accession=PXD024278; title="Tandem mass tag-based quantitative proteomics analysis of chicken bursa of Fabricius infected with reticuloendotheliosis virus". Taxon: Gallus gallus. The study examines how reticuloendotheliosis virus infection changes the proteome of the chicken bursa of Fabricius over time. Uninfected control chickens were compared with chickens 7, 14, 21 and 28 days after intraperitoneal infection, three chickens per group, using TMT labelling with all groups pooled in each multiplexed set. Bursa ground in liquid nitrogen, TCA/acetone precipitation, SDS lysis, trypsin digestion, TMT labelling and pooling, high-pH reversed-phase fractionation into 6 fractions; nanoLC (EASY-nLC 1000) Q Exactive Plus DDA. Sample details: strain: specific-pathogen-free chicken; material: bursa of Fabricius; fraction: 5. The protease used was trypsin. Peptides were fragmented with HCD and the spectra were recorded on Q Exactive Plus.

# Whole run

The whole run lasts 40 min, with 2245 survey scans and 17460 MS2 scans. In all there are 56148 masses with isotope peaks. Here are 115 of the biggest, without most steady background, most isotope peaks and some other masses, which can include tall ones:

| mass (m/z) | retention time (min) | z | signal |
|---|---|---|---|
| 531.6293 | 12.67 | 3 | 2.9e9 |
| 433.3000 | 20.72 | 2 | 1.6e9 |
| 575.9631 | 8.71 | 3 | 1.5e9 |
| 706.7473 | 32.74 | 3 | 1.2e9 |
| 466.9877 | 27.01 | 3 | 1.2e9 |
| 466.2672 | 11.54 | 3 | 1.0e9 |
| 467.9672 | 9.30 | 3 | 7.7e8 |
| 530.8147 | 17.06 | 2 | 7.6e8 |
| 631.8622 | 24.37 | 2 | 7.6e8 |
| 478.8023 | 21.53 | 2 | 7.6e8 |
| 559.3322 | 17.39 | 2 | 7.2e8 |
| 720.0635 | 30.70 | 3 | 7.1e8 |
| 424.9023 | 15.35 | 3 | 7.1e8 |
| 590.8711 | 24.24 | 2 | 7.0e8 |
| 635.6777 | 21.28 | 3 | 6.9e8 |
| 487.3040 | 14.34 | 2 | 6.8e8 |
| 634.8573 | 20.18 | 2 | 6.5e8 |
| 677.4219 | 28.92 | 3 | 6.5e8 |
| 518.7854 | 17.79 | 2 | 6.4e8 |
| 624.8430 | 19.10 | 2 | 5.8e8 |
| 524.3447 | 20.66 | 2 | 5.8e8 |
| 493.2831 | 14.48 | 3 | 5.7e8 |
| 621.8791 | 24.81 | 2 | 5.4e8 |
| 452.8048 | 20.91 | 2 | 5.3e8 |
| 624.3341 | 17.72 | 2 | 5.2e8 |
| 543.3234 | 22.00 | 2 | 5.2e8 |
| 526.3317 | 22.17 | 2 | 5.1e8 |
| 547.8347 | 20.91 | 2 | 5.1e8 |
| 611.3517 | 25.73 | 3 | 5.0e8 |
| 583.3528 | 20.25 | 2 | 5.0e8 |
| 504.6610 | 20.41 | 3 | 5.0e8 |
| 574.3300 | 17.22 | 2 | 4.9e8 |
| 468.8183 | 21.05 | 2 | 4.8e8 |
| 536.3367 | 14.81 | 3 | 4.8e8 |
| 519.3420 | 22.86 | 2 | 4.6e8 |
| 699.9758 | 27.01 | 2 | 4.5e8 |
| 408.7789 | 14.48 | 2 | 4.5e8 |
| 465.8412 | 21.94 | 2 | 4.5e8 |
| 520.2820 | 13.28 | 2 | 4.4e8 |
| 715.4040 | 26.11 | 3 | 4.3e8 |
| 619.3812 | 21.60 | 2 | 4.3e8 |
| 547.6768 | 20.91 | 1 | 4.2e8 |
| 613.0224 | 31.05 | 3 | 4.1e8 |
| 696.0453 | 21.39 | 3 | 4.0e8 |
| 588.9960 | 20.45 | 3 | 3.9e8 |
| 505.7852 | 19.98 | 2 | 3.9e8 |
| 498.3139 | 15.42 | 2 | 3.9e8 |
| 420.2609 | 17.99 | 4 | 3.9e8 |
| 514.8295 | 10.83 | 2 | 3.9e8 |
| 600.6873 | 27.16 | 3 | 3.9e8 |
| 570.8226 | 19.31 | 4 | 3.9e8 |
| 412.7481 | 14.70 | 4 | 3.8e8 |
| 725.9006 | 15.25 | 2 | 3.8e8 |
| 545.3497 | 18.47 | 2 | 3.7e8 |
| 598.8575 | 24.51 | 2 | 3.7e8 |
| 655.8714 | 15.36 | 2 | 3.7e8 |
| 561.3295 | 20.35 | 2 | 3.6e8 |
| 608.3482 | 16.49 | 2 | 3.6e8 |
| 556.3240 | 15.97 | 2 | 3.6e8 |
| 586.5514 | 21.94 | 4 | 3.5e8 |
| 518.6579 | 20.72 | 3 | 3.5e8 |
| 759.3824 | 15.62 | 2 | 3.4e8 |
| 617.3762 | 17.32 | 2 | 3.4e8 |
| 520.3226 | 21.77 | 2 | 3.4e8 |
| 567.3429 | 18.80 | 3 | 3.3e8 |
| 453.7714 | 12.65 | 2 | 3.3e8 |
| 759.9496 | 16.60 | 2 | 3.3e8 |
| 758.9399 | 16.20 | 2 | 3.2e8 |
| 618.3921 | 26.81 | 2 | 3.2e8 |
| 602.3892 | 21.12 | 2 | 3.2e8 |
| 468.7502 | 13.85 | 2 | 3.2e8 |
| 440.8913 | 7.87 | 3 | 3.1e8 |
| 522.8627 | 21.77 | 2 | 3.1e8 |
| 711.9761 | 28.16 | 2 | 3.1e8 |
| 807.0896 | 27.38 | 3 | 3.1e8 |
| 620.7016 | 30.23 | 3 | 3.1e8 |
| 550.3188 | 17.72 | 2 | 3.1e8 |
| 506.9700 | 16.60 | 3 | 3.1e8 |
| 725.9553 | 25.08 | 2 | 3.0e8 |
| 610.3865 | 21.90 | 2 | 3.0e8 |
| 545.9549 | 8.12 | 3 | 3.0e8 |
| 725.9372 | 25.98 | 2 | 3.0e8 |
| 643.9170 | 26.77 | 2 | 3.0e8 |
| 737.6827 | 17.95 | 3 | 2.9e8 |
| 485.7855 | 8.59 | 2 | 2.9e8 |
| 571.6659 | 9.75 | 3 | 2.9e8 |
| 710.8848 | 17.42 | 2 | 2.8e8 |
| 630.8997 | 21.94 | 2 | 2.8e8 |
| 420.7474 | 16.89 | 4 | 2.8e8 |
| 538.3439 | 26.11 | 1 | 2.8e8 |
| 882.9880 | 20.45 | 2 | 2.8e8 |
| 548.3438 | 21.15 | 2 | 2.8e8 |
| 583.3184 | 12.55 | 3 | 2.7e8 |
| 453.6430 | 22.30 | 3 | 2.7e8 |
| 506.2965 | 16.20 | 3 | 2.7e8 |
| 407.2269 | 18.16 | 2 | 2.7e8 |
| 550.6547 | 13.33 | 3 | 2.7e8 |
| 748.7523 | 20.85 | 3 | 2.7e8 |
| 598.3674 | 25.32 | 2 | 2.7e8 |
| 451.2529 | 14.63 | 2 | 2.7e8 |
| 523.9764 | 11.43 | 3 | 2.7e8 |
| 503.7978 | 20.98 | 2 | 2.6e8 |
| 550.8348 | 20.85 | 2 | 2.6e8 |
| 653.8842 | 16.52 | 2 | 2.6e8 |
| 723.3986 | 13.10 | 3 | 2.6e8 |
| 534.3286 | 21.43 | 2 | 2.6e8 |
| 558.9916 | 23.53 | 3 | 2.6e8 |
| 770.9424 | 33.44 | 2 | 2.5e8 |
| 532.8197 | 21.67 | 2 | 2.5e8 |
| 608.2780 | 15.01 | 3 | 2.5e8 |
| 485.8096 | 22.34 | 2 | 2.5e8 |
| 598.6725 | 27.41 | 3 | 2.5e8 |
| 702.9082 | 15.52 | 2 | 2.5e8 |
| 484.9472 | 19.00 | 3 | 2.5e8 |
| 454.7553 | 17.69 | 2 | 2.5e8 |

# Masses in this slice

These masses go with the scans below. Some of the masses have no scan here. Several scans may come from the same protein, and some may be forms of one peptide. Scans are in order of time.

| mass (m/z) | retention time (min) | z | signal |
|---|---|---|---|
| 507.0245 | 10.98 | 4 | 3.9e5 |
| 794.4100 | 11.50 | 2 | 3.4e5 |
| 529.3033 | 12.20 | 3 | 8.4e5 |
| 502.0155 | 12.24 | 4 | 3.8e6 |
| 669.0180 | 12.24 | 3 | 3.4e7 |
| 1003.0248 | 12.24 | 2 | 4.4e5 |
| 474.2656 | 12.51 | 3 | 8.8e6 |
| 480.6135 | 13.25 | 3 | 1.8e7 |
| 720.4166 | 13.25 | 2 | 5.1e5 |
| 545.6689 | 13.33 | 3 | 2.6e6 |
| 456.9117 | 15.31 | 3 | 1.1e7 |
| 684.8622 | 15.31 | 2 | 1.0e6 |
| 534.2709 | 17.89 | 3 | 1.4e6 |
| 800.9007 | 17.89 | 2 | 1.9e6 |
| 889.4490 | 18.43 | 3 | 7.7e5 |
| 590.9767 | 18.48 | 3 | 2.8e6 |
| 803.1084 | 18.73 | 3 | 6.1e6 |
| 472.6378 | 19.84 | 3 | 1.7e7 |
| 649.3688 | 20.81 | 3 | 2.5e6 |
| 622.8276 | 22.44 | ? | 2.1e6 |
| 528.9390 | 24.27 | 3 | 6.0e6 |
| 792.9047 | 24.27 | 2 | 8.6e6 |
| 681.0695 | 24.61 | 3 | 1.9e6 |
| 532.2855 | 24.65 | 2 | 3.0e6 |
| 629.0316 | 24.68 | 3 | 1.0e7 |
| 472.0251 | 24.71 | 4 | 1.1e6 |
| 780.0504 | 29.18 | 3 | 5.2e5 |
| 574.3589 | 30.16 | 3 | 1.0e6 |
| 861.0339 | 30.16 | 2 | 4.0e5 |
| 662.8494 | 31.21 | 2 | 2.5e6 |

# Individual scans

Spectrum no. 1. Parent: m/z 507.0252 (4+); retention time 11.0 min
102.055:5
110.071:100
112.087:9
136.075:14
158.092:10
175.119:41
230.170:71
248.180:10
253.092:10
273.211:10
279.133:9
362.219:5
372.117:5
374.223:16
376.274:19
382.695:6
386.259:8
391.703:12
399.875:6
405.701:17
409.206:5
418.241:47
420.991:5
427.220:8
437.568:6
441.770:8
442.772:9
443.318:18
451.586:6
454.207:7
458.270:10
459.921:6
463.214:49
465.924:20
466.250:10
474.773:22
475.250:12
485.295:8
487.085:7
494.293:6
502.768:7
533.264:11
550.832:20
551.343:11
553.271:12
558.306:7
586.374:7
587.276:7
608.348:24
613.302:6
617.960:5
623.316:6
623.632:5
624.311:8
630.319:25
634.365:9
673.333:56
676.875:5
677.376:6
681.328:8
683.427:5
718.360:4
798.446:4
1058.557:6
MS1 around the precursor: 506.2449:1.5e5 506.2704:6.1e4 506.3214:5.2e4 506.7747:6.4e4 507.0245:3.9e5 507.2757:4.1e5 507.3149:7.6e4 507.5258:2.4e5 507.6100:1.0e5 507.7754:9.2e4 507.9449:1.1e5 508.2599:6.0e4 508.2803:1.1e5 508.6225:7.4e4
Explained peaks:
* 175.12 = y1
* 418.24 = y4
* 533.26 = y5
* 630.32 = y6
* 494.29 = y7^2+
* 550.83 = y8^2+
* 608.35 = y9^2+
* 676.88 = y10^2+
* 451.59 = y10^3+
* 374.22 = b2
* 558.31 = b4
* 673.33 = b5
* 405.70 = b6^2+
* 463.21 = b7^2+
* 465.92 = b9^3+
* 158.09 = y1-NH3
* 454.21 = b7-H2O^2+
* 502.77 = p-NH3^4+
* 253.09 = internal DH
* 586.37 = internal DLK(+229.16)
* 683.43 = internal DLK(+229.16)P
* 110.07 = imm H
* 112.09 = imm R-NH3
* 230.17 = cleaved tag
* 677.38 = y10^2+ iso1
Putative peptide: (+229.16)-SGPSDHDLK(+229.16)PN(+0.98)AATR
Assignment confidence: 99%
Competing matches: nothing close
From: Phosphatidylinositol 3-kinase catalytic subunit type 3 (PIK3C3, A0A3Q2UDQ7)

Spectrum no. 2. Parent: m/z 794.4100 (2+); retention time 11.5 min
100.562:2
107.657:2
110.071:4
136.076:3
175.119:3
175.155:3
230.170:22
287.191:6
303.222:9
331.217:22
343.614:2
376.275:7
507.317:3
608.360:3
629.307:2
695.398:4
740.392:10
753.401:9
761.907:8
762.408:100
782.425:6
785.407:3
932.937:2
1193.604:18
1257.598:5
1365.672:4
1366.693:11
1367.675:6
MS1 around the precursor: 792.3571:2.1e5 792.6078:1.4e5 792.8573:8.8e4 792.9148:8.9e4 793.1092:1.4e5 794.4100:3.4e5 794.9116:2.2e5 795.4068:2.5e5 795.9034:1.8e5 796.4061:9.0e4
Explained peaks:
* 376.28 = y1
* 507.32 = y2
* 608.36 = y3
* 695.40 = y4
* 782.43 = y5
* 1257.60 = y10
* 629.31 = y10^2+
* 331.22 = b1
* 1193.60 = y10-CH4SO
* 303.22 = a1
* 762.41 = p-CH4SO^2+
* 785.41 = p-H2O^2+
* 230.17 = cleaved tag
Putative peptide: (+229.16)-TPSSGM(+15.99)SSTMK(+229.16)
Assignment confidence: 99%
Competing matches: nothing close
From: Ubiquitin protein ligase E3 component n-recognin 4 (UBR4, A0A8V0ZKZ2)

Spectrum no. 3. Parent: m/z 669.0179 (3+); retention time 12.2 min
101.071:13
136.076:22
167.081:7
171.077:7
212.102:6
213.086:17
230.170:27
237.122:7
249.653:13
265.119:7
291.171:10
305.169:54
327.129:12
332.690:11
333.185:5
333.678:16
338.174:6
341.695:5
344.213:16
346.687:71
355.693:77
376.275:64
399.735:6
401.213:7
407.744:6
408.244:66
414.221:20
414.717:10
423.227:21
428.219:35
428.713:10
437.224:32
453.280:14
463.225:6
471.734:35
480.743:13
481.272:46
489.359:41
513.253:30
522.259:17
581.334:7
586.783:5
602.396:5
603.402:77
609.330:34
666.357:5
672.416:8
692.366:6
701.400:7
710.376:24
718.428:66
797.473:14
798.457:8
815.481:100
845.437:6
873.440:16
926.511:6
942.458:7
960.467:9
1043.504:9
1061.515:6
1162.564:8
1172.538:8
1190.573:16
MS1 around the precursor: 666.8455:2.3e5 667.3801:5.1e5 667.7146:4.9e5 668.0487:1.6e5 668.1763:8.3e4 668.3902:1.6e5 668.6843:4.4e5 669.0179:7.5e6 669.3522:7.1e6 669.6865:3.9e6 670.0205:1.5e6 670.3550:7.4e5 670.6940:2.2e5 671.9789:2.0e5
Explained peaks:
* 376.28 = y1
* 489.36 = y2
* 603.40 = y3
* 718.43 = y4
* 815.48 = y5
* 408.24 = y5^2+
* 344.21 = b1
* 481.27 = b2
* 609.33 = b3
* 305.17 = b3^2+
* 710.38 = b4
* 355.69 = b4^2+
* 873.44 = b5
* 437.22 = b5^2+
* 960.47 = b6
* 480.74 = b6^2+
* 1061.52 = b7
* 1190.57 = b8
* 701.40 = y4-NH3
* 798.46 = y5-NH3
* 399.74 = y5-NH3^2+
* 926.51 = y6-H2O
* 692.37 = b4-H2O
* 346.69 = b4-H2O^2+
* 428.22 = b5-H2O^2+
* 428.71 = b5-NH3^2+
* 942.46 = b6-H2O
* 471.73 = b6-H2O^2+
* 1043.50 = b7-H2O
* 522.26 = b7-H2O^2+
* 586.78 = b8-H2O^2+
* 453.28 = a2
* 581.33 = a3
* 1162.56 = a8
* 213.09 = internal PN(+0.98)
* 237.12 = internal TY-CO
* 265.12 = internal TY
* 327.13 = internal PN(+0.98)N
* 101.07 = imm Q
* 136.08 = imm Y
* 230.17 = cleaved tag
Putative peptide: (+229.16)-NHQTYSTEPN(+0.98)NLK(+229.16)
Assignment confidence: 85%
Competing matches: (+229.16)-NHQTYSTEPNN(+0.98)LK(+229.16) (10%)
From: Large ribosomal subunit protein eL28 (RCJMB04_34p20, Q5F346)

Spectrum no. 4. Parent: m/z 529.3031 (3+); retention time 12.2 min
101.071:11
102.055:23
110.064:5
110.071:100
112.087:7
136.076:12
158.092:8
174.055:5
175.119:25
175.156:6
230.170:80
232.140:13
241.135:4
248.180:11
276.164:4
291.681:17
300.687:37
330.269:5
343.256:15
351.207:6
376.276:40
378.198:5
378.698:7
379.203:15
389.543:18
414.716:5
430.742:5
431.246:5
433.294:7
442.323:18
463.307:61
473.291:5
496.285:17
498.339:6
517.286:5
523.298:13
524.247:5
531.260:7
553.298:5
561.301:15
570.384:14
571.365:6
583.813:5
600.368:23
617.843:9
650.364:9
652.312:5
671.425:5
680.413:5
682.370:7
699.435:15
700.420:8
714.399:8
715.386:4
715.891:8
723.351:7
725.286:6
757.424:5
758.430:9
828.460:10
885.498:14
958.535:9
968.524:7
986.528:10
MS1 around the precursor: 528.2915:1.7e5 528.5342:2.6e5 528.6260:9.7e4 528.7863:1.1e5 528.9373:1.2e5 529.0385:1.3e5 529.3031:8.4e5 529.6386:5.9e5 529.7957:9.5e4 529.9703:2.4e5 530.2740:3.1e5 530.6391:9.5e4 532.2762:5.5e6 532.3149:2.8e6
Explained peaks:
* 376.28 = y1
* 463.31 = y2
* 600.37 = y3
* 300.69 = y3^2+
* 351.21 = y4^2+
* 758.43 = y5
* 343.26 = b1
* 442.32 = b2
* 570.38 = b3
* 699.44 = b4
* 828.46 = b5
* 885.50 = b6
* 986.53 = b7
* 291.68 = y3-H2O^2+
* 968.52 = b7-H2O
* 553.30 = b8-H2O^2+
* 671.43 = a4
* 958.54 = a7
* 523.30 = p-H2O^3+
* 101.07 = imm Q
* 102.06 = imm E
* 110.07 = imm H
* 230.17 = cleaved tag
Putative peptide: (+229.16)-LVQEQ(+0.98)GTHSK(+229.16)
Assignment confidence: 85%
Competing matches: (+229.16)-LVQ(+0.98)EQGTHSK(+229.16) (15%)
From: Nonmuscle myosin heavy chain (Q02015)

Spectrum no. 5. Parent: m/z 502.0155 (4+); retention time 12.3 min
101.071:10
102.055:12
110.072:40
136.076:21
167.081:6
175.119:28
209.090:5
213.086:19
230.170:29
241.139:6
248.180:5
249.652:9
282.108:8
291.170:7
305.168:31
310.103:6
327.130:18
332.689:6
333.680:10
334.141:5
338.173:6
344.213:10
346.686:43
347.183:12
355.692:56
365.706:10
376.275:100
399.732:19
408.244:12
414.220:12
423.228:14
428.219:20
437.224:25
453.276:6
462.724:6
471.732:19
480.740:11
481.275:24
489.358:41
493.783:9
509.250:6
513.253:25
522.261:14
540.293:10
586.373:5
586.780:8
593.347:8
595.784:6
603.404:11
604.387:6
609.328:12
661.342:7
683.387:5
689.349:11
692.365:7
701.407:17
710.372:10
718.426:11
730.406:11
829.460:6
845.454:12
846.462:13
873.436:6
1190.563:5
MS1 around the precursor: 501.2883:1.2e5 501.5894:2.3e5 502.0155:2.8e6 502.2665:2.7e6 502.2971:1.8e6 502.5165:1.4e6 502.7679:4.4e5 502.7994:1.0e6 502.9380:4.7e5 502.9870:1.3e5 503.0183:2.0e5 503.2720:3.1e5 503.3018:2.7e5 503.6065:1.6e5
Explained peaks:
* 376.28 = y1
* 489.36 = y2
* 604.39 = y3
* 718.43 = y4
* 408.24 = y5^2+
* 344.21 = b1
* 481.28 = b2
* 241.14 = b2^2+
* 609.33 = b3
* 305.17 = b3^2+
* 710.37 = b4
* 355.69 = b4^2+
* 873.44 = b5
* 437.22 = b5^2+
* 480.74 = b6^2+
* 1190.56 = b8
* 595.78 = b8^2+
* 586.37 = y3-H2O
* 701.41 = y4-NH3
* 399.73 = y5-NH3^2+
* 692.37 = b4-H2O
* 346.69 = b4-H2O^2+
* 347.18 = b4-NH3^2+
* 428.22 = b5-H2O^2+
* 471.73 = b6-H2O^2+
* 522.26 = b7-H2O^2+
* 586.78 = b8-H2O^2+
* 453.28 = a2
* 327.13 = internal PNN(+0.98)
* 101.07 = imm Q
* 102.06 = imm E
* 110.07 = imm H
* 136.08 = imm Y
* 230.17 = cleaved tag
Putative peptide: (+229.16)-NHQTYSTEPNN(+0.98)LK(+229.16)
Assignment confidence: 50%
Competing matches: (+229.16)-NHQTYSTEPN(+0.98)NLK(+229.16) (40%)
From: Large ribosomal subunit protein eL28 (RCJMB04_34p20, Q5F346)

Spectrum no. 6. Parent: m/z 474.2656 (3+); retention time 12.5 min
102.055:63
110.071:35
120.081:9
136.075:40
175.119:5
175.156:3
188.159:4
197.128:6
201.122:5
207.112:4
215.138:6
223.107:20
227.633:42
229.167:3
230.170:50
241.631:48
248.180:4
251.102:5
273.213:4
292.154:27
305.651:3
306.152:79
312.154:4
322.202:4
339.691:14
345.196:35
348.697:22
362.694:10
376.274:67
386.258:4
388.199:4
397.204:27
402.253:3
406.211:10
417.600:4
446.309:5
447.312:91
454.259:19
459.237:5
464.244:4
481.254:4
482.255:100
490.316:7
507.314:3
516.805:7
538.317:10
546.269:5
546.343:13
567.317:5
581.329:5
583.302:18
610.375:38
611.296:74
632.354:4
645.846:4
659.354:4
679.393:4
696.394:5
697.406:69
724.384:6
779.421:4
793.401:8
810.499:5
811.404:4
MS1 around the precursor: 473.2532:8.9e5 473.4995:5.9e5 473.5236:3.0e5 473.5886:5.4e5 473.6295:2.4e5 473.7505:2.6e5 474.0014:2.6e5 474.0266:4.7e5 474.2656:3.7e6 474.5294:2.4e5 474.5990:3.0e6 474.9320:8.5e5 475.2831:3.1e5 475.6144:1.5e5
Explained peaks:
* 376.27 = y1
* 447.31 = y2
* 610.38 = y3
* 697.41 = y4
* 345.20 = b1
* 482.26 = b2
* 241.63 = b2^2+
* 611.30 = b3
* 306.15 = b3^2+
* 724.38 = b4
* 362.69 = b4^2+
* 406.21 = b5^2+
* 679.39 = y4-H2O
* 464.24 = b2-H2O
* 793.40 = b5-H2O
* 397.20 = b5-H2O^2+
* 454.26 = a2
* 583.30 = a3
* 201.12 = internal IS
* 223.11 = internal SY-CO
* 251.10 = internal SY
* 102.06 = imm E
* 110.07 = imm H
* 136.08 = imm Y
* 230.17 = cleaved tag
Putative peptide: (+229.16)-DHEISYAK(+229.16)
Assignment confidence: 99%
Competing matches: nothing close
From: Ubiquitin protein ligase E3 component n-recognin 4 (UBR4, A0A8V0ZKZ2)

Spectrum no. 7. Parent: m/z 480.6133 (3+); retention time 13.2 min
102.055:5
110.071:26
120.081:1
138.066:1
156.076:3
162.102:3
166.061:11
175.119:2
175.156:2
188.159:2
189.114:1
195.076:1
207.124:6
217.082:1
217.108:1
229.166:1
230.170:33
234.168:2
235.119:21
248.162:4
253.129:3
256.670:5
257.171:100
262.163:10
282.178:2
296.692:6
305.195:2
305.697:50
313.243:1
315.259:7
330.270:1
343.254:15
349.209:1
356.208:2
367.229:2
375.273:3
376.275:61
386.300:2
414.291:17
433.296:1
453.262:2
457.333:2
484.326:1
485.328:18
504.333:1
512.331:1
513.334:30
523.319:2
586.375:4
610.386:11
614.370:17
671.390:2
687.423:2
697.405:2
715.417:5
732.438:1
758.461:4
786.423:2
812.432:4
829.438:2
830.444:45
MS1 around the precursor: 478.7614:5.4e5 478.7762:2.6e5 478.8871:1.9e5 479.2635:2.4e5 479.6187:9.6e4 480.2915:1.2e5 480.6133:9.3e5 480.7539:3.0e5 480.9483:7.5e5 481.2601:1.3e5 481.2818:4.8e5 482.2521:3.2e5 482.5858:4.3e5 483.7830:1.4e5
Explained peaks:
* 376.28 = y1
* 513.33 = y2
* 257.17 = y2^2+
* 610.39 = y3
* 305.70 = y3^2+
* 343.25 = b1
* 414.29 = b2
* 485.33 = b3
* 614.37 = b4
* 715.42 = b5
* 830.44 = b6
* 697.41 = b5-H2O
* 812.43 = b6-H2O
* 315.26 = a1
* 386.30 = a2
* 457.33 = a3
* 586.38 = a4
* 687.42 = a5
* 207.12 = internal PH-CO
* 217.08 = internal TD
* 235.12 = internal PH
* 102.06 = imm E
* 110.07 = imm H
* 230.17 = cleaved tag
Putative peptide: (+229.16)-LAAETDPHK(+229.16)
Assignment confidence: 99%
Competing matches: nothing close
From: Ubiquitin protein ligase E3 component n-recognin 4 (UBR4, A0A8V0ZKZ2)

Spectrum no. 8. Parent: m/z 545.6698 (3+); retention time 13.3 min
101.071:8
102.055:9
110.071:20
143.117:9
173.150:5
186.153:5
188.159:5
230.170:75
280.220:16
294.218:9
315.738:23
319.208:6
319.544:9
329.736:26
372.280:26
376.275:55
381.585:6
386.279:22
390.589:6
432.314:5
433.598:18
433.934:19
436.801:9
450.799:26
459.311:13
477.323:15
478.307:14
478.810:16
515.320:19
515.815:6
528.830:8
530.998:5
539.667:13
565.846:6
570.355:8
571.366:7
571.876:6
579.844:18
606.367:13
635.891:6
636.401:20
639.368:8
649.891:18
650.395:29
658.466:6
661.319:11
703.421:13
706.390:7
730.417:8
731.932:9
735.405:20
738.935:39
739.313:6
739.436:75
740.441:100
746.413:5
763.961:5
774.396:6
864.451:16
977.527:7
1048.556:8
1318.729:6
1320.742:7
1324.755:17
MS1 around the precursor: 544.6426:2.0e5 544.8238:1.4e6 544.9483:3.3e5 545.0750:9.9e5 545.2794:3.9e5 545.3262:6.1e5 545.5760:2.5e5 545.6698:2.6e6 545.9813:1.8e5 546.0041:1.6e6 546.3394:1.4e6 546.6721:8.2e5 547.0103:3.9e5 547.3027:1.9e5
Explained peaks:
* 376.28 = y1
* 477.32 = y2
* 606.37 = y3
* 735.41 = y4
* 864.45 = y5
* 977.53 = y6
* 294.22 = b1^2+
* 658.47 = b2
* 329.74 = b2^2+
* 386.28 = b3^2+
* 450.80 = b4^2+
* 515.32 = b5^2+
* 579.84 = b6^2+
* 459.31 = y2-H2O
* 539.67 = p-H2O^3+
* 102.06 = imm E
* 230.17 = cleaved tag
Putative peptide: (+229.16)-K(+229.16)AIEEETK(+229.16)
Assignment confidence: 99%
Competing matches: nothing close
From: Nonmuscle myosin heavy chain (Q02015)

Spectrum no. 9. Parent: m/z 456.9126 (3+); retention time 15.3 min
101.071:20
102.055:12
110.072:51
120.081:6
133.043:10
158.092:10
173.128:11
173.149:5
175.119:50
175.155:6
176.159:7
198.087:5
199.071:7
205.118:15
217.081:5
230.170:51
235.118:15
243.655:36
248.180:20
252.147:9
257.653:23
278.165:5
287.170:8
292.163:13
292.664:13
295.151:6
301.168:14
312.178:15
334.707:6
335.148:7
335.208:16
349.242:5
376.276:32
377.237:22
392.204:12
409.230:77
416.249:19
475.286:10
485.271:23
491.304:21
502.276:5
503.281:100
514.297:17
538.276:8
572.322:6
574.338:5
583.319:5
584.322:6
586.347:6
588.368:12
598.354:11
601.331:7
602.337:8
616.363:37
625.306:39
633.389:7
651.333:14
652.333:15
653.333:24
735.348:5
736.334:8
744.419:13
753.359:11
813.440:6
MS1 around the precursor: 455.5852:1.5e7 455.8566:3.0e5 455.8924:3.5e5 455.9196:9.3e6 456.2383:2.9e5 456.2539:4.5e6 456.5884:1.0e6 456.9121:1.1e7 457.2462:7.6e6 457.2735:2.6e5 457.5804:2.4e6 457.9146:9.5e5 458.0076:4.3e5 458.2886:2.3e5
Explained peaks:
* 175.12 = y1
* 312.18 = y2
* 409.23 = y3
* 205.12 = y3^2+
* 538.28 = y4
* 625.31 = y5
* 753.36 = y6
* 416.25 = b1
* 503.28 = b2
* 616.36 = b3
* 744.42 = b4
* 158.09 = y1-NH3
* 295.15 = y2-NH3
* 392.20 = y3-NH3
* 735.35 = y6-H2O
* 736.33 = y6-NH3
* 485.27 = b2-H2O
* 598.35 = b3-H2O
* 813.44 = b5-H2O
* 475.29 = a2
* 588.37 = a3
* 199.07 = internal SE-H2O
* 217.08 = internal SE
* 235.12 = internal PH
* 101.07 = imm Q
* 102.06 = imm E
* 110.07 = imm H
* 230.17 = cleaved tag
Putative peptide: (+229.16)-WSLQSEPHR
Assignment confidence: 99%
Competing matches: nothing close
From: Fascin (FSCN1, D5LPR1)

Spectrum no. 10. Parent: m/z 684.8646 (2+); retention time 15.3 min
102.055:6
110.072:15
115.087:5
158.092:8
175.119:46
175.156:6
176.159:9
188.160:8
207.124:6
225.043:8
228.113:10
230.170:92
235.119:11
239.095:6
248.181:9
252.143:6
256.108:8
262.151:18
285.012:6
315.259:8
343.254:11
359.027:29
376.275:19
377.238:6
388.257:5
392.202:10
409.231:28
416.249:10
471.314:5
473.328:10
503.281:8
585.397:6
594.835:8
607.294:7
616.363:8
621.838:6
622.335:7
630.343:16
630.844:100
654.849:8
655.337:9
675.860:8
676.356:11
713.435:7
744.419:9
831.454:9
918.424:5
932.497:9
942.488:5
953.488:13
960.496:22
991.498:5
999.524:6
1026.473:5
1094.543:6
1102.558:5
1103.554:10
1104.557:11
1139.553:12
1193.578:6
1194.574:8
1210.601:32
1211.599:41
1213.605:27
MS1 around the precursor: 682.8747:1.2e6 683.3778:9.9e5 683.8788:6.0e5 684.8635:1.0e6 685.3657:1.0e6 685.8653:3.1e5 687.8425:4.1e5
The same neutral mass as scan 9, in a different charge state and at about the same time. Recurring here: scan 9's b1, b2, b3, b4, y1 and y3.
Explained peaks:
* 175.12 = y1
* 409.23 = y3
* 953.49 = y8
* 416.25 = b1
* 503.28 = b2
* 616.36 = b3
* 744.42 = b4
* 831.45 = b5
* 960.50 = b6
* 158.09 = y1-NH3
* 392.20 = y3-NH3
* 607.29 = y5-H2O
* 942.49 = b6-H2O
* 388.26 = a1
* 932.50 = a6
* 675.86 = p-H2O^2+
* 676.36 = p-NH3^2+
* 102.06 = imm E
* 110.07 = imm H
* 230.17 = cleaved tag
Putative peptide: (+229.16)-WSLQSEPHR
Assignment confidence: 99%
Competing matches: nothing close
From: Fascin (FSCN1, D5LPR1)

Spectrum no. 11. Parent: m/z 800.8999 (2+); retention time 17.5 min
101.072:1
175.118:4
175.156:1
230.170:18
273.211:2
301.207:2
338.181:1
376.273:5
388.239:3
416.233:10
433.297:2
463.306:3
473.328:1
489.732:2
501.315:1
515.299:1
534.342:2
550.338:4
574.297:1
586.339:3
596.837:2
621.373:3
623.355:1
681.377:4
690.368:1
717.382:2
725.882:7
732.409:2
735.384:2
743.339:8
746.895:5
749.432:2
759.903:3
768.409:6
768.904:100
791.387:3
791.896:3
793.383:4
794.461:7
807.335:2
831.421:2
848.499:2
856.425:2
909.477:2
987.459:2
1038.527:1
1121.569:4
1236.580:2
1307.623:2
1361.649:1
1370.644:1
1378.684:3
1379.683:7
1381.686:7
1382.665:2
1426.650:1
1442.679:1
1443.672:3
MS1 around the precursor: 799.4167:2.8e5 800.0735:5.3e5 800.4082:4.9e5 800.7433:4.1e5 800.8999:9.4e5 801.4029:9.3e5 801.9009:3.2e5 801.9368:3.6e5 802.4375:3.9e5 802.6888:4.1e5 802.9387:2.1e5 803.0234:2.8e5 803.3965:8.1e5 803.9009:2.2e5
Explained peaks:
* 376.27 = y1
* 463.31 = y2
* 550.34 = y3
* 681.38 = y4
* 794.46 = y5
* 909.48 = y6
* 1038.53 = y7
* 301.21 = b1
* 416.23 = b2
* 807.34 = b5
* 1121.57 = y8-CH4SO
* 743.34 = b5-CH4SO
* 856.43 = b6-CH4SO
* 987.46 = b7-CH4SO
* 273.21 = a1
* 388.24 = a2
* 768.90 = p-CH4SO^2+
* 791.90 = p-H2O^2+
* 230.17 = cleaved tag
Putative peptide: (+229.16)-ADM(+15.99)EDLMSSK(+229.16)
Assignment confidence: 99%
Competing matches: nothing close
From: Nonmuscle myosin heavy chain (Q02015)

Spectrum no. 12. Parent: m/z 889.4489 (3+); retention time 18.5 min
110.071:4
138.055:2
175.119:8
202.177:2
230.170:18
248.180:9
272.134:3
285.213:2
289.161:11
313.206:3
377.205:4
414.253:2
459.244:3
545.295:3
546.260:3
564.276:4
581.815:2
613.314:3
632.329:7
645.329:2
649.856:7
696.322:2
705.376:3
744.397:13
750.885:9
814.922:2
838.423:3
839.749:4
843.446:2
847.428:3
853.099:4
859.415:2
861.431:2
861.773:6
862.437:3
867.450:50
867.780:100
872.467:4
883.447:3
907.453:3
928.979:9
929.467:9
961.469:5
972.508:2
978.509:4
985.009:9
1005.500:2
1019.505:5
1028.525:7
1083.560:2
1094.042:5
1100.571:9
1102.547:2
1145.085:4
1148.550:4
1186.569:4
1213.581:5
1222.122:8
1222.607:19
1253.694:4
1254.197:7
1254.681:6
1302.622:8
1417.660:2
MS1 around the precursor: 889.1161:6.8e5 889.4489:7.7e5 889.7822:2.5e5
Explained peaks:
* 175.12 = y1
* 289.16 = y2
* 546.26 = y4
* 645.33 = y5
* 744.40 = y6
* 859.42 = y7
* 972.51 = y8
* 1100.57 = y9
* 1302.62 = y11
* 1417.66 = y12
* 985.01 = y15^2+
* 1028.53 = y16^2+
* 1094.04 = y17^2+
* 377.21 = b1
* 696.32 = b4
* 272.13 = y2-NH3
* 414.25 = b2-CH4SO
* 545.30 = b3-CH4SO
* 632.33 = b4-CH4SO
* 867.45 = p-CH4SO^3+
* 230.17 = cleaved tag
* 867.78 = p-CH4SO^3+ iso1
Putative peptide: (+229.16)-M(+15.99)TMSPPK(+229.16)DSDQLDVVQENR via the M+2 peak
Assignment confidence: 98%
Competing matches: nothing close
From: Ubiquitin protein ligase E3 component n-recognin 4 (UBR4, A0A8V0ZKZ2)

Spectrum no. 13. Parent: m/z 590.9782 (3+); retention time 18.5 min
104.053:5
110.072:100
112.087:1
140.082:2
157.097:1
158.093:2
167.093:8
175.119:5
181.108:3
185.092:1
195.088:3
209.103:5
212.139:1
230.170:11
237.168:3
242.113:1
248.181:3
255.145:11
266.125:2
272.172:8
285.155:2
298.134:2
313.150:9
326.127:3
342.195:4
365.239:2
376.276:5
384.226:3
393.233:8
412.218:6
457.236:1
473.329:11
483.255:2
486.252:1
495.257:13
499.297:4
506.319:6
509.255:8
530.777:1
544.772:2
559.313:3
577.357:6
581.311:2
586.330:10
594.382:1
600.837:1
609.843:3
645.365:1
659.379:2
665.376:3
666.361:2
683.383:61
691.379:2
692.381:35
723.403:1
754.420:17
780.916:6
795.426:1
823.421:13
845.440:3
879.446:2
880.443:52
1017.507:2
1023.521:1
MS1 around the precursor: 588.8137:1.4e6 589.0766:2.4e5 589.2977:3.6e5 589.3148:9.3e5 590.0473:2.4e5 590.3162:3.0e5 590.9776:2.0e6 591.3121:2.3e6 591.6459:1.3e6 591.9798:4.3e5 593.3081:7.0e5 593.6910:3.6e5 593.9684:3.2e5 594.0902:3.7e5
Explained peaks:
* 175.12 = y1
* 272.17 = y2
* 499.30 = y5
* 586.33 = y6
* 683.38 = y7
* 342.20 = y7^2+
* 754.42 = y8
* 393.23 = b1
* 506.32 = b2
* 577.36 = b3
* 692.38 = b4
* 823.42 = b5
* 880.44 = b6
* 1017.51 = b7
* 509.26 = b7^2+
* 544.77 = b8^2+
* 158.09 = y1-NH3
* 255.15 = y2-NH3
* 285.16 = y6-NH3^2+
* 665.38 = y7-H2O
* 666.36 = y7-NH3
* 365.24 = a1
* 795.43 = a5
* 157.10 = internal PS-CO
* 167.09 = internal GH-CO
* 181.11 = internal HA-CO
* 185.09 = internal PS
* 195.09 = internal GH
* 209.10 = internal HA
* 242.11 = internal PSG
* 266.13 = internal GHA
* 313.15 = internal APSG
* 326.13 = internal MGH
* 412.22 = internal PSGAV
* 104.05 = imm M
* 110.07 = imm H
* 112.09 = imm R-NH3
* 230.17 = cleaved tag
Putative peptide: (+229.16)-YLADMGHAPSGAVPR
Assignment confidence: 99%
Competing matches: nothing close
From: Ubiquitin-like protein NEDD8 (NEDD8, A0A8V0XL51)

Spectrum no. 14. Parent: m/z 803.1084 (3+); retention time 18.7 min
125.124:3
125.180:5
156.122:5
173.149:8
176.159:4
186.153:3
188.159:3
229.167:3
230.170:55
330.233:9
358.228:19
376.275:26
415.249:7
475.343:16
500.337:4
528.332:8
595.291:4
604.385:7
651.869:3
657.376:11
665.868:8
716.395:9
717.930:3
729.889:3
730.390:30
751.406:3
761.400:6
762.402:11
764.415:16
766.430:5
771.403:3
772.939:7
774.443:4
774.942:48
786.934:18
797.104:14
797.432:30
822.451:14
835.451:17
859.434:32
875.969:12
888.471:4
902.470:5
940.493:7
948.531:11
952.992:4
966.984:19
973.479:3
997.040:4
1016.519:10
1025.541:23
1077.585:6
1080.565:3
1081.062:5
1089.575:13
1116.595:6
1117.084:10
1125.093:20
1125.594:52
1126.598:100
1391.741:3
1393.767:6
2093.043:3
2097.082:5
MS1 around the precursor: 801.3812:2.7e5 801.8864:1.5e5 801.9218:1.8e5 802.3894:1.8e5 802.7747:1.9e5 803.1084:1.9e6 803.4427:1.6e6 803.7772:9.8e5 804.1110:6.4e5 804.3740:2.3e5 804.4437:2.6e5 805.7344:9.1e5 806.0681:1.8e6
Explained peaks:
* 376.28 = y1
* 475.34 = y2
* 604.39 = y3
* 764.42 = y4
* 835.45 = y5
* 948.53 = y6
* 1077.59 = y7
* 774.94 = y9^2+
* 875.97 = y11^2+
* 940.49 = y12^2+
* 997.04 = y13^2+
* 1025.54 = y14^2+
* 358.23 = b1
* 415.25 = b2
* 528.33 = b3
* 657.38 = b4
* 859.43 = b6
* 973.48 = b7
* 665.87 = b8^2+
* 730.39 = b9^2+
* 786.93 = b10^2+
* 822.45 = b11^2+
* 902.47 = b12^2+
* 966.98 = b13^2+
* 1016.52 = b14^2+
* 766.43 = y9-NH3^2+
* 330.23 = a1
* 500.34 = a3
* 797.10 = p-H2O^3+
* 797.43 = p-NH3^3+
* 230.17 = cleaved tag
Putative peptide: (+229.16)-QGLESDNK(+229.16)ELAC(+57.02)EVK(+229.16)
Assignment confidence: 99%
Competing matches: nothing close
From: Nonmuscle myosin heavy chain (Q02015)

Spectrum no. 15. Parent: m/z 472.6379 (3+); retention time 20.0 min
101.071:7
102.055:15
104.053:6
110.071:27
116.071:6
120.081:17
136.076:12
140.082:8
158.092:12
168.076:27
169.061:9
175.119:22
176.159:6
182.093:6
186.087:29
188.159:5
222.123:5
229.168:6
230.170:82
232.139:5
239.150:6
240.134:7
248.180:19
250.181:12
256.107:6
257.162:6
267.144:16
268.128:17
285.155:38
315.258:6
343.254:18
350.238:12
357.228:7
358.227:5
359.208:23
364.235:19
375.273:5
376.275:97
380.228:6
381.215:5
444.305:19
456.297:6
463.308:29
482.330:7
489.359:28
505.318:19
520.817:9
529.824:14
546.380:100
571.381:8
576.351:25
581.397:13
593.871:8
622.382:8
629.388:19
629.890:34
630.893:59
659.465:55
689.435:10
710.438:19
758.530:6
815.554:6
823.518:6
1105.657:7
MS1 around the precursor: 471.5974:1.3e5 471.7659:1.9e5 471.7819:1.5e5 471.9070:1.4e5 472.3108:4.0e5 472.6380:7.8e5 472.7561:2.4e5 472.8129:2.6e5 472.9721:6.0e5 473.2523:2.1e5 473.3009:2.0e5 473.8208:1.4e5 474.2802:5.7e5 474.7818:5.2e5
Explained peaks:
* 376.28 = y1
* 505.32 = y2
* 576.35 = y3
* 689.44 = y4
* 343.25 = b1
* 250.18 = b2^2+
* 364.24 = b4^2+
* 456.30 = b6^2+
* 520.82 = b7^2+
* 482.33 = b2-NH3
* 581.40 = b3-NH3
* 710.44 = b4-NH3
* 823.52 = b5-NH3
* 315.26 = a1
* 102.06 = imm E
* 230.17 = cleaved tag
Putative peptide: (+229.16)-LRVELAEK(+229.16)
Assignment confidence: 99%
Competing matches: nothing close
From: Nonmuscle myosin heavy chain (Q02015)

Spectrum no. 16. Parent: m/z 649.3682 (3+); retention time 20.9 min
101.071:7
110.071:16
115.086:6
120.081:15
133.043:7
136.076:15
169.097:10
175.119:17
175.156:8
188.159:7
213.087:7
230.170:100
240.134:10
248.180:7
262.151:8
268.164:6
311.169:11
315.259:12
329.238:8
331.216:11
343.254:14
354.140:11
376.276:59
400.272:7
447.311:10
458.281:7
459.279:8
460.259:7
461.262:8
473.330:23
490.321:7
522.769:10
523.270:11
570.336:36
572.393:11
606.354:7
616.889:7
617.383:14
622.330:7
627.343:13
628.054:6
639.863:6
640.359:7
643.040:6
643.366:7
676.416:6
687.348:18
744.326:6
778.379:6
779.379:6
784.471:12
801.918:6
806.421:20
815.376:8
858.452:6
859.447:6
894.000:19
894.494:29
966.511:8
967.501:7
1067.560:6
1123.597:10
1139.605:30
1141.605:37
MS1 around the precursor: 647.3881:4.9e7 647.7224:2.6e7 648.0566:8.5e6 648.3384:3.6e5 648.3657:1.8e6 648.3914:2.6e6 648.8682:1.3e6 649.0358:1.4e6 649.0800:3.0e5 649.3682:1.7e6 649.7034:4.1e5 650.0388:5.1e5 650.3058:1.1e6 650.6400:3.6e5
Explained peaks:
* 376.28 = y1
* 473.33 = y2
* 572.39 = y3
* 784.47 = y5
* 570.34 = y9^2+
* 801.92 = y13^2+
* 343.25 = b1
* 490.32 = b2
* 806.42 = b5
* 687.35 = b11^2+
* 859.45 = b6-H2O
* 315.26 = a1
* 643.04 = p-H2O^3+
* 643.37 = p-NH3^3+
* 120.08 = imm F
* 230.17 = cleaved tag
Putative peptide: (+229.16)-LFSNDAGARPDVPK(+229.16) via the M+1 peak
Assignment confidence: 99%
Competing matches: nothing close
From: von Willebrand factor A domain-containing protein 1 (VWA1, A0A8V0YW75)

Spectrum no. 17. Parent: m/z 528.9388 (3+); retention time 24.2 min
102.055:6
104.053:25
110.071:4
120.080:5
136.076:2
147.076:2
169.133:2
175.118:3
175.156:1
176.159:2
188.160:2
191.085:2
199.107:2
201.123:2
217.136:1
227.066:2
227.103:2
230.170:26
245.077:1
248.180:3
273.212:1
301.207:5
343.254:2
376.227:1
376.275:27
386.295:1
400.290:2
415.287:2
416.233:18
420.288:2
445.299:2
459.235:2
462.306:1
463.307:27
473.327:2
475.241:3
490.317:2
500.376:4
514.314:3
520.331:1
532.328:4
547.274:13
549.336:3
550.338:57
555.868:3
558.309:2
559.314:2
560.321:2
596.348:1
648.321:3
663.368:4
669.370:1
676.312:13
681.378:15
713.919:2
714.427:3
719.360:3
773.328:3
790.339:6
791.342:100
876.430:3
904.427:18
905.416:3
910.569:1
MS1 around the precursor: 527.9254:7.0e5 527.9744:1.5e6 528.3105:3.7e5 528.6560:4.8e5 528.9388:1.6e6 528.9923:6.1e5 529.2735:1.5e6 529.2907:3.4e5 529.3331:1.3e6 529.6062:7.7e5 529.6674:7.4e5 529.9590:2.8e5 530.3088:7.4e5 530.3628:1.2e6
Against scan 11, this peptide measures about 15.99 Da lighter. Shared peaks include scan 11's b1, b2, y1, y2, y3 and y4. Moved by the same mass: that scan's b5 to 791.34.
Explained peaks:
* 376.28 = y1
* 463.31 = y2
* 550.34 = y3
* 681.38 = y4
* 301.21 = b1
* 416.23 = b2
* 547.27 = b3
* 676.31 = b4
* 791.34 = b5
* 904.43 = b6
* 445.30 = y2-H2O
* 532.33 = y3-H2O
* 663.37 = y4-H2O
* 773.33 = b5-H2O
* 273.21 = a1
* 648.32 = a4
* 876.43 = a6
* 227.07 = internal ED-H2O
* 245.08 = internal ED
* 102.06 = imm E
* 104.05 = imm M
* 230.17 = cleaved tag
Putative peptide: (+229.16)-ADMEDLMSSK(+229.16)
Assignment confidence: 99%
Competing matches: nothing close
From: Nonmuscle myosin heavy chain (Q02015)

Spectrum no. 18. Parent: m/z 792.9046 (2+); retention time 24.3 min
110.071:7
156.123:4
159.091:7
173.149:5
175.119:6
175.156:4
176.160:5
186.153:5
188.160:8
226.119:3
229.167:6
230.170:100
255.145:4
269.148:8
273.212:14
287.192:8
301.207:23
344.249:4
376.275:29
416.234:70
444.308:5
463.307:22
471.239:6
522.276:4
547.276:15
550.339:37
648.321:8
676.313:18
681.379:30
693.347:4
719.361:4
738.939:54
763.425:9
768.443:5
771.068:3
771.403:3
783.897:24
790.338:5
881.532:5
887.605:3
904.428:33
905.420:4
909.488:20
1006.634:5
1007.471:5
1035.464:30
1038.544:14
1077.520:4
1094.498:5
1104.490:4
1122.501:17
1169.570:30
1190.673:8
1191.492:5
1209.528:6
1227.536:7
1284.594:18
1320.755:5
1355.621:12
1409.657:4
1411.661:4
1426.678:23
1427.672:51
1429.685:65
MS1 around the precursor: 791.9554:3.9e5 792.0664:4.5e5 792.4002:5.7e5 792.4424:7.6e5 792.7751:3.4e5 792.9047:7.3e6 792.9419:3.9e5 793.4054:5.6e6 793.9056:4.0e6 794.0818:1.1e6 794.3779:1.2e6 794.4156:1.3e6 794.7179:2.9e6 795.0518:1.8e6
Same neutral mass as scan 17, in a different charge state and at about the same time. Shared peaks include scan 17's b2, b3, b4, b6, y1, y2, y3 and y4.
Explained peaks:
* 376.28 = y1
* 463.31 = y2
* 550.34 = y3
* 681.38 = y4
* 909.49 = y6
* 1169.57 = y8
* 1284.59 = y9
* 301.21 = b1
* 416.23 = b2
* 547.28 = b3
* 676.31 = b4
* 904.43 = b6
* 1035.46 = b7
* 1122.50 = b8
* 1209.53 = b9
* 1104.49 = b8-H2O
* 273.21 = a1
* 648.32 = a4
* 1007.47 = a7
* 1094.50 = a8
* 783.90 = p-H2O^2+
* 230.17 = cleaved tag
Putative peptide: (+229.16)-ADMEDLMSSK(+229.16)
Assignment confidence: 99%
Competing matches: nothing close
From: Nonmuscle myosin heavy chain (Q02015)

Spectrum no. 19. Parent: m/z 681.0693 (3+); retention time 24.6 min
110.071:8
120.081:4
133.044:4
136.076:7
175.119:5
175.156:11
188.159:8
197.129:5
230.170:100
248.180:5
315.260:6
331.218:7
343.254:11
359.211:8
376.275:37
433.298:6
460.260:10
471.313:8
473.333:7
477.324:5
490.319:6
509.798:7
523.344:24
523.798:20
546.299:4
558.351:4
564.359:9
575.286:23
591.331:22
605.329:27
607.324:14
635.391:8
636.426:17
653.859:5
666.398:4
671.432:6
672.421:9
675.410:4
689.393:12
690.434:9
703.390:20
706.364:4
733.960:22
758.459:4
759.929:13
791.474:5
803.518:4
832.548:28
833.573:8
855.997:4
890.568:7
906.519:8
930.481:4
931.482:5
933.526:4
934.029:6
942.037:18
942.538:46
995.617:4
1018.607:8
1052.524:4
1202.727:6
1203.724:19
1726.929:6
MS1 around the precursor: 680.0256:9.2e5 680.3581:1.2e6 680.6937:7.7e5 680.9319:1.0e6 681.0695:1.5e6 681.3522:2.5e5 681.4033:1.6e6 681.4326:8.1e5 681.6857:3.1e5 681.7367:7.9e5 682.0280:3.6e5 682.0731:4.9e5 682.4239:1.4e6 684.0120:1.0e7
Explained peaks:
* 376.28 = y1
* 523.34 = y2
* 636.43 = y3
* 832.55 = y5
* 995.62 = y6
* 733.96 = y9^2+
* 791.47 = y10^2+
* 856.00 = y11^2+
* 331.22 = b1
* 460.26 = b2
* 575.29 = b3
* 523.80 = b6^2+
* 605.33 = b7^2+
* 653.86 = b8^2+
* 703.39 = b9^2+
* 759.93 = b10^2+
* 120.08 = imm F
* 136.08 = imm Y
* 230.17 = cleaved tag
Putative peptide: (+229.16)-TEDGGK(+229.16)YPVIFK(+229.16)
Assignment confidence: 99%
Competing matches: nothing close
From: Phosphatidylinositol 3-kinase catalytic subunit type 3 (PIK3C3, A0A3Q2UDQ7)

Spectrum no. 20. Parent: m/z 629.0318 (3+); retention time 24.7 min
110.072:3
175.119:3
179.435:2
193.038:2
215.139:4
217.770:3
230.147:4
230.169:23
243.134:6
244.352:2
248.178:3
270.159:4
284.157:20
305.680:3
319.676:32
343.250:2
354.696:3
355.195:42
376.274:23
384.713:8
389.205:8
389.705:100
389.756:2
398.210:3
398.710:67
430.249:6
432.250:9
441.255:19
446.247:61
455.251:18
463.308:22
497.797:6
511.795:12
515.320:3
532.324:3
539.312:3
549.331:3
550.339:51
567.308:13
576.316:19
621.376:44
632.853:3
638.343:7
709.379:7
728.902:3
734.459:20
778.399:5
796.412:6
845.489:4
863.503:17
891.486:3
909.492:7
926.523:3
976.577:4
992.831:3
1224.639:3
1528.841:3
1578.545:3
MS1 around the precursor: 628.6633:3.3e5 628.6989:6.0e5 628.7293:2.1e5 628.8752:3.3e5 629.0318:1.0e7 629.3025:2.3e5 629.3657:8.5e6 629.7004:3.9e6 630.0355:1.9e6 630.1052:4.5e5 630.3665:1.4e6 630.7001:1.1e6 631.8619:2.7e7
Explained peaks:
* 376.27 = y1
* 463.31 = y2
* 550.34 = y3
* 621.38 = y4
* 734.46 = y5
* 863.50 = y6
* 432.25 = y6^2+
* 976.58 = y7
* 430.25 = b2
* 567.31 = b3
* 284.16 = b3^2+
* 638.34 = b4
* 319.68 = b4^2+
* 709.38 = b5
* 355.20 = b5^2+
* 796.41 = b6
* 398.71 = b6^2+
* 909.49 = b7
* 455.25 = b7^2+
* 511.80 = b8^2+
* 576.32 = b9^2+
* 632.85 = b10^2+
* 532.32 = y3-H2O
* 845.49 = y6-H2O
* 778.40 = b6-H2O
* 389.71 = b6-H2O^2+
* 891.49 = b7-H2O
* 446.25 = b7-H2O^2+
* 539.31 = a3
* 215.14 = internal IE-CO
* 243.13 = internal IE
* 110.07 = imm H
* 230.17 = cleaved tag
Putative peptide: (+229.16)-AEHAASLIELASSK(+229.16)
Assignment confidence: 99%
Competing matches: nothing close
From: Ubiquitin protein ligase E3 component n-recognin 4 (UBR4, A0A8V0ZKZ2)

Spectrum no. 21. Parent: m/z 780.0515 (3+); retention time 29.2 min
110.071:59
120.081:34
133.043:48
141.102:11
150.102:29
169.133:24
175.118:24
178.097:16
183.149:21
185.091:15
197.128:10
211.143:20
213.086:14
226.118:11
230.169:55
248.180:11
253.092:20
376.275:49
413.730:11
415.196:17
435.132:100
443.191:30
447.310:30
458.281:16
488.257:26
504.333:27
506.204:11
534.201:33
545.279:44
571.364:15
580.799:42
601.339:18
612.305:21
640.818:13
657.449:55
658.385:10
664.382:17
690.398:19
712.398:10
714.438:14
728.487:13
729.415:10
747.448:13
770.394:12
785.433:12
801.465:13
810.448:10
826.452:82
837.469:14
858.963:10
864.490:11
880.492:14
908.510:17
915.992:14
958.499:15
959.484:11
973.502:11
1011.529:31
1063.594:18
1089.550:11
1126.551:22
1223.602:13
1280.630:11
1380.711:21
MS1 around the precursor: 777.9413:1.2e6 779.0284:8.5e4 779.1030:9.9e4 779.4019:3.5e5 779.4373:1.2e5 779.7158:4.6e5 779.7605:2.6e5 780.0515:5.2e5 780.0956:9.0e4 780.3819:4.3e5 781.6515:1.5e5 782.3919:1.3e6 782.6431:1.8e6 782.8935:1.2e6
Explained peaks: nothing assigned
Putative peptide: unidentified

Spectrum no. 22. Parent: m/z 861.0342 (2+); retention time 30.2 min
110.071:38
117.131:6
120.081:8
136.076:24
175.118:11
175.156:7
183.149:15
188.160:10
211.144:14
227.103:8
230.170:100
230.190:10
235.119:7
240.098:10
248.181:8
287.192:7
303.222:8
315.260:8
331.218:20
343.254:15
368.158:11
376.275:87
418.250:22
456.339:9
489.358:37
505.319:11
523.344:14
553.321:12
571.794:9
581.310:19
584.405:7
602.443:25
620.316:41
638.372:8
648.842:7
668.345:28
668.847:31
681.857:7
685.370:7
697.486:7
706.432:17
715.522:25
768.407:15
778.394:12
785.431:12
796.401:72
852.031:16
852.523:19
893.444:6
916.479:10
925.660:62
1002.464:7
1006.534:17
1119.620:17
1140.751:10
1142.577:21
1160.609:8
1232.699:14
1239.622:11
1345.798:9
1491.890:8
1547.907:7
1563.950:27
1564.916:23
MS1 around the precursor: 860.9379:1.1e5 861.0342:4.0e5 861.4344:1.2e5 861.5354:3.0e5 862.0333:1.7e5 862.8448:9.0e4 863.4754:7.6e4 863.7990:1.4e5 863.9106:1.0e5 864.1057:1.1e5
Explained peaks:
* 376.28 = y1
* 489.36 = y2
* 602.44 = y3
* 715.52 = y4
* 925.66 = y6
* 1140.75 = y8
* 331.22 = b1
* 418.25 = b2
* 581.31 = b3
* 668.35 = b4
* 796.40 = b5
* 893.44 = b6
* 1006.53 = b7
* 1119.62 = b8
* 1232.70 = b9
* 1345.80 = b10
* 778.39 = b5-H2O
* 303.22 = a1
* 553.32 = a3
* 768.41 = a5
* 852.03 = p-H2O^2+
* 852.52 = p-NH3^2+
* 183.15 = internal PI-CO
* 211.14 = internal PI
* 136.08 = imm Y
* 230.17 = cleaved tag
Putative peptide: (+229.16)-TSYSQPILLLK(+229.16)
Assignment confidence: 99%
Competing matches: nothing close
From: Tumor necrosis factor ligand superfamily member 10 (TRAIL-LIKE, Q90WT9)

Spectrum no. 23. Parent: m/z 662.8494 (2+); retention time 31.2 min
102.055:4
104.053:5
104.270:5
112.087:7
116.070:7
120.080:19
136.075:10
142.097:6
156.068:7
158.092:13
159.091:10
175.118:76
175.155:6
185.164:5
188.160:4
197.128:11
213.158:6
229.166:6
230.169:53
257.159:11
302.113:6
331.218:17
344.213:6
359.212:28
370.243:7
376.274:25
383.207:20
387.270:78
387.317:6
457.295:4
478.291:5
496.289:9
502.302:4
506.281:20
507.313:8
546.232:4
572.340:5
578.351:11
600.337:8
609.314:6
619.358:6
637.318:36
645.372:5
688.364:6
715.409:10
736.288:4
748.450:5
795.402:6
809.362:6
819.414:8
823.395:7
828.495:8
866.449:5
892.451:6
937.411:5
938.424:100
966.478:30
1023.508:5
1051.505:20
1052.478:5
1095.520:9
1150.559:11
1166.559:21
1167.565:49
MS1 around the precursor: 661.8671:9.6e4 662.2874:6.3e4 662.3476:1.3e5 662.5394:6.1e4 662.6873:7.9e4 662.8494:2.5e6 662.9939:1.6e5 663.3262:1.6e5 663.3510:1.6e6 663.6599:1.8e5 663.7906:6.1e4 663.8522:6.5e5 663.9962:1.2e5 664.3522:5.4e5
Explained peaks:
* 175.12 = y1
* 387.27 = y3
* 502.30 = y4
* 819.41 = y6
* 966.48 = y7
* 359.21 = b1
* 506.28 = b2
* 637.32 = b3
* 823.40 = b4
* 938.42 = b5
* 1051.51 = b6
* 1150.56 = b7
* 158.09 = y1-NH3
* 257.16 = y2-NH3
* 370.24 = y3-NH3
* 331.22 = a1
* 478.29 = a2
* 795.40 = a4
* 1023.51 = a6
* 185.16 = internal LV-CO
* 213.16 = internal LV
* 302.11 = internal WD
* 546.23 = internal MWDL
* 102.06 = imm E
* 104.05 = imm M
* 112.09 = imm R-NH3
* 120.08 = imm F
* 159.09 = imm W
* 230.17 = cleaved tag
Putative peptide: (+229.16)-EFMWDLVR
Assignment confidence: 99%
Competing matches: nothing close
From: von Willebrand factor A domain-containing protein 1 (VWA1, A0A8V0YW75)

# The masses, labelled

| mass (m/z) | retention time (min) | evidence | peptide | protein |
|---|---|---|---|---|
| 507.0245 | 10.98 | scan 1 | (+229.16)-SGPSDHDLK(+229.16)PN(+0.98)AATR | PIK3C3 |
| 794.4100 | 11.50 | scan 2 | (+229.16)-TPSSGM(+15.99)SSTMK(+229.16) | UBR4 |
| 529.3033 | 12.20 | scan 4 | (+229.16)-LVQEQ(+0.98)GTHSK(+229.16) (site uncertain) | Nonmuscle myosin heavy chain (Q02015) |
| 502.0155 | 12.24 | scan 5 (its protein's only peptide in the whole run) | (+229.16)-NHQTYSTEPNN(+0.98)LK(+229.16) (uncertain) | Large ribosomal subunit protein eL28 (Q5F346) (rests on one peptide) |
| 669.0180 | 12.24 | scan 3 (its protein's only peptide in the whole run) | (+229.16)-NHQTYSTEPN(+0.98)NLK(+229.16) (site uncertain) | Large ribosomal subunit protein eL28 (Q5F346) (rests on one peptide) |
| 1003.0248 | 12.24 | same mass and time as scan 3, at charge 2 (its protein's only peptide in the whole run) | (+229.16)-NHQTYSTEPN(+0.98)NLK(+229.16) (site uncertain) | Large ribosomal subunit protein eL28 (Q5F346) (rests on one peptide) |
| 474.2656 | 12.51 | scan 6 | (+229.16)-DHEISYAK(+229.16) | UBR4 |
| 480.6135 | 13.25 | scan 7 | (+229.16)-LAAETDPHK(+229.16) | UBR4 |
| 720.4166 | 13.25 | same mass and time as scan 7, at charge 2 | (+229.16)-LAAETDPHK(+229.16) | UBR4 |
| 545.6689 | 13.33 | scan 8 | (+229.16)-K(+229.16)AIEEETK(+229.16) | Nonmuscle myosin heavy chain (Q02015) |
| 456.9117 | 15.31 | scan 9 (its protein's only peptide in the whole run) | (+229.16)-WSLQSEPHR | FSCN1 (rests on one peptide) |
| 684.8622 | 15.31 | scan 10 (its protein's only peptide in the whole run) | (+229.16)-WSLQSEPHR | FSCN1 (rests on one peptide) |
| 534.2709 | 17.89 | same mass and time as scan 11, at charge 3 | (+229.16)-ADM(+15.99)EDLMSSK(+229.16) | Nonmuscle myosin heavy chain (Q02015) |
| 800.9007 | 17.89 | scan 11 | (+229.16)-ADM(+15.99)EDLMSSK(+229.16) | Nonmuscle myosin heavy chain (Q02015) |
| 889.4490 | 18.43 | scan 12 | (+229.16)-M(+15.99)TMSPPK(+229.16)DSDQLDVVQENR via the M+2 peak | UBR4 |
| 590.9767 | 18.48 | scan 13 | (+229.16)-YLADMGHAPSGAVPR | NEDD8 |
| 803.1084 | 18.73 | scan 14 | (+229.16)-QGLESDNK(+229.16)ELAC(+57.02)EVK(+229.16) | Nonmuscle myosin heavy chain (Q02015) |
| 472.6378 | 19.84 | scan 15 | (+229.16)-LRVELAEK(+229.16) | Nonmuscle myosin heavy chain (Q02015) |
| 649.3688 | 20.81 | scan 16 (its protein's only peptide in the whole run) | (+229.16)-LFSNDAGARPDVPK(+229.16) via the M+1 peak | VWA1 (rests on one peptide) |
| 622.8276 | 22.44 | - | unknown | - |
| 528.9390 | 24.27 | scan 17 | (+229.16)-ADMEDLMSSK(+229.16) | Nonmuscle myosin heavy chain (Q02015) |
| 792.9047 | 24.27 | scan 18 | (+229.16)-ADMEDLMSSK(+229.16) | Nonmuscle myosin heavy chain (Q02015) |
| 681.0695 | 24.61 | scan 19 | (+229.16)-TEDGGK(+229.16)YPVIFK(+229.16) | PIK3C3 |
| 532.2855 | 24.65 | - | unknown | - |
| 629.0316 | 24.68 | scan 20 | (+229.16)-AEHAASLIELASSK(+229.16) | UBR4 |
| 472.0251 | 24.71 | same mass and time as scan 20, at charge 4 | (+229.16)-AEHAASLIELASSK(+229.16) | UBR4 |
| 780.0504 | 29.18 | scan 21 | unknown | - |
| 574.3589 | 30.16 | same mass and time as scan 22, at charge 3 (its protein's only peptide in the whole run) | (+229.16)-TSYSQPILLLK(+229.16) | TRAIL-LIKE (rests on one peptide) |
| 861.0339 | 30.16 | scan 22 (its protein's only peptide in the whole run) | (+229.16)-TSYSQPILLLK(+229.16) | TRAIL-LIKE (rests on one peptide) |
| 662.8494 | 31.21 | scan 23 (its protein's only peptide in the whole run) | (+229.16)-EFMWDLVR | VWA1 (rests on one peptide) |

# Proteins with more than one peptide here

- Scans 1 and 19: 2 peptides of Phosphatidylinositol 3-kinase catalytic subunit type 3 (PIK3C3, A0A3Q2UDQ7). These scans cover residues 309-323 and 654-665 of its 944 residues.
- Scans 2, 6, 7, 12 and 20: 5 peptides of Ubiquitin protein ligase E3 component n-recognin 4 (UBR4, A0A8V0ZKZ2). These scans cover residues 1047-1060, 1123-1131, 1453-1471, 1683-1690 and 1713-1723 of its 5177 residues.
- Scans 4, 8, 11, 14, 15, 17 and 18: 5 peptides of Nonmuscle myosin heavy chain (Q02015). These scans cover residues 553-562, 1202-1209, 1248-1262, 1295-1302 and 1532-1541 of its 1997 residues.
- Scans 16 and 23: 2 peptides of von Willebrand factor A domain-containing protein 1 (VWA1, A0A8V0YW75). These scans cover residues 57-64 and 126-139 of its 495 residues.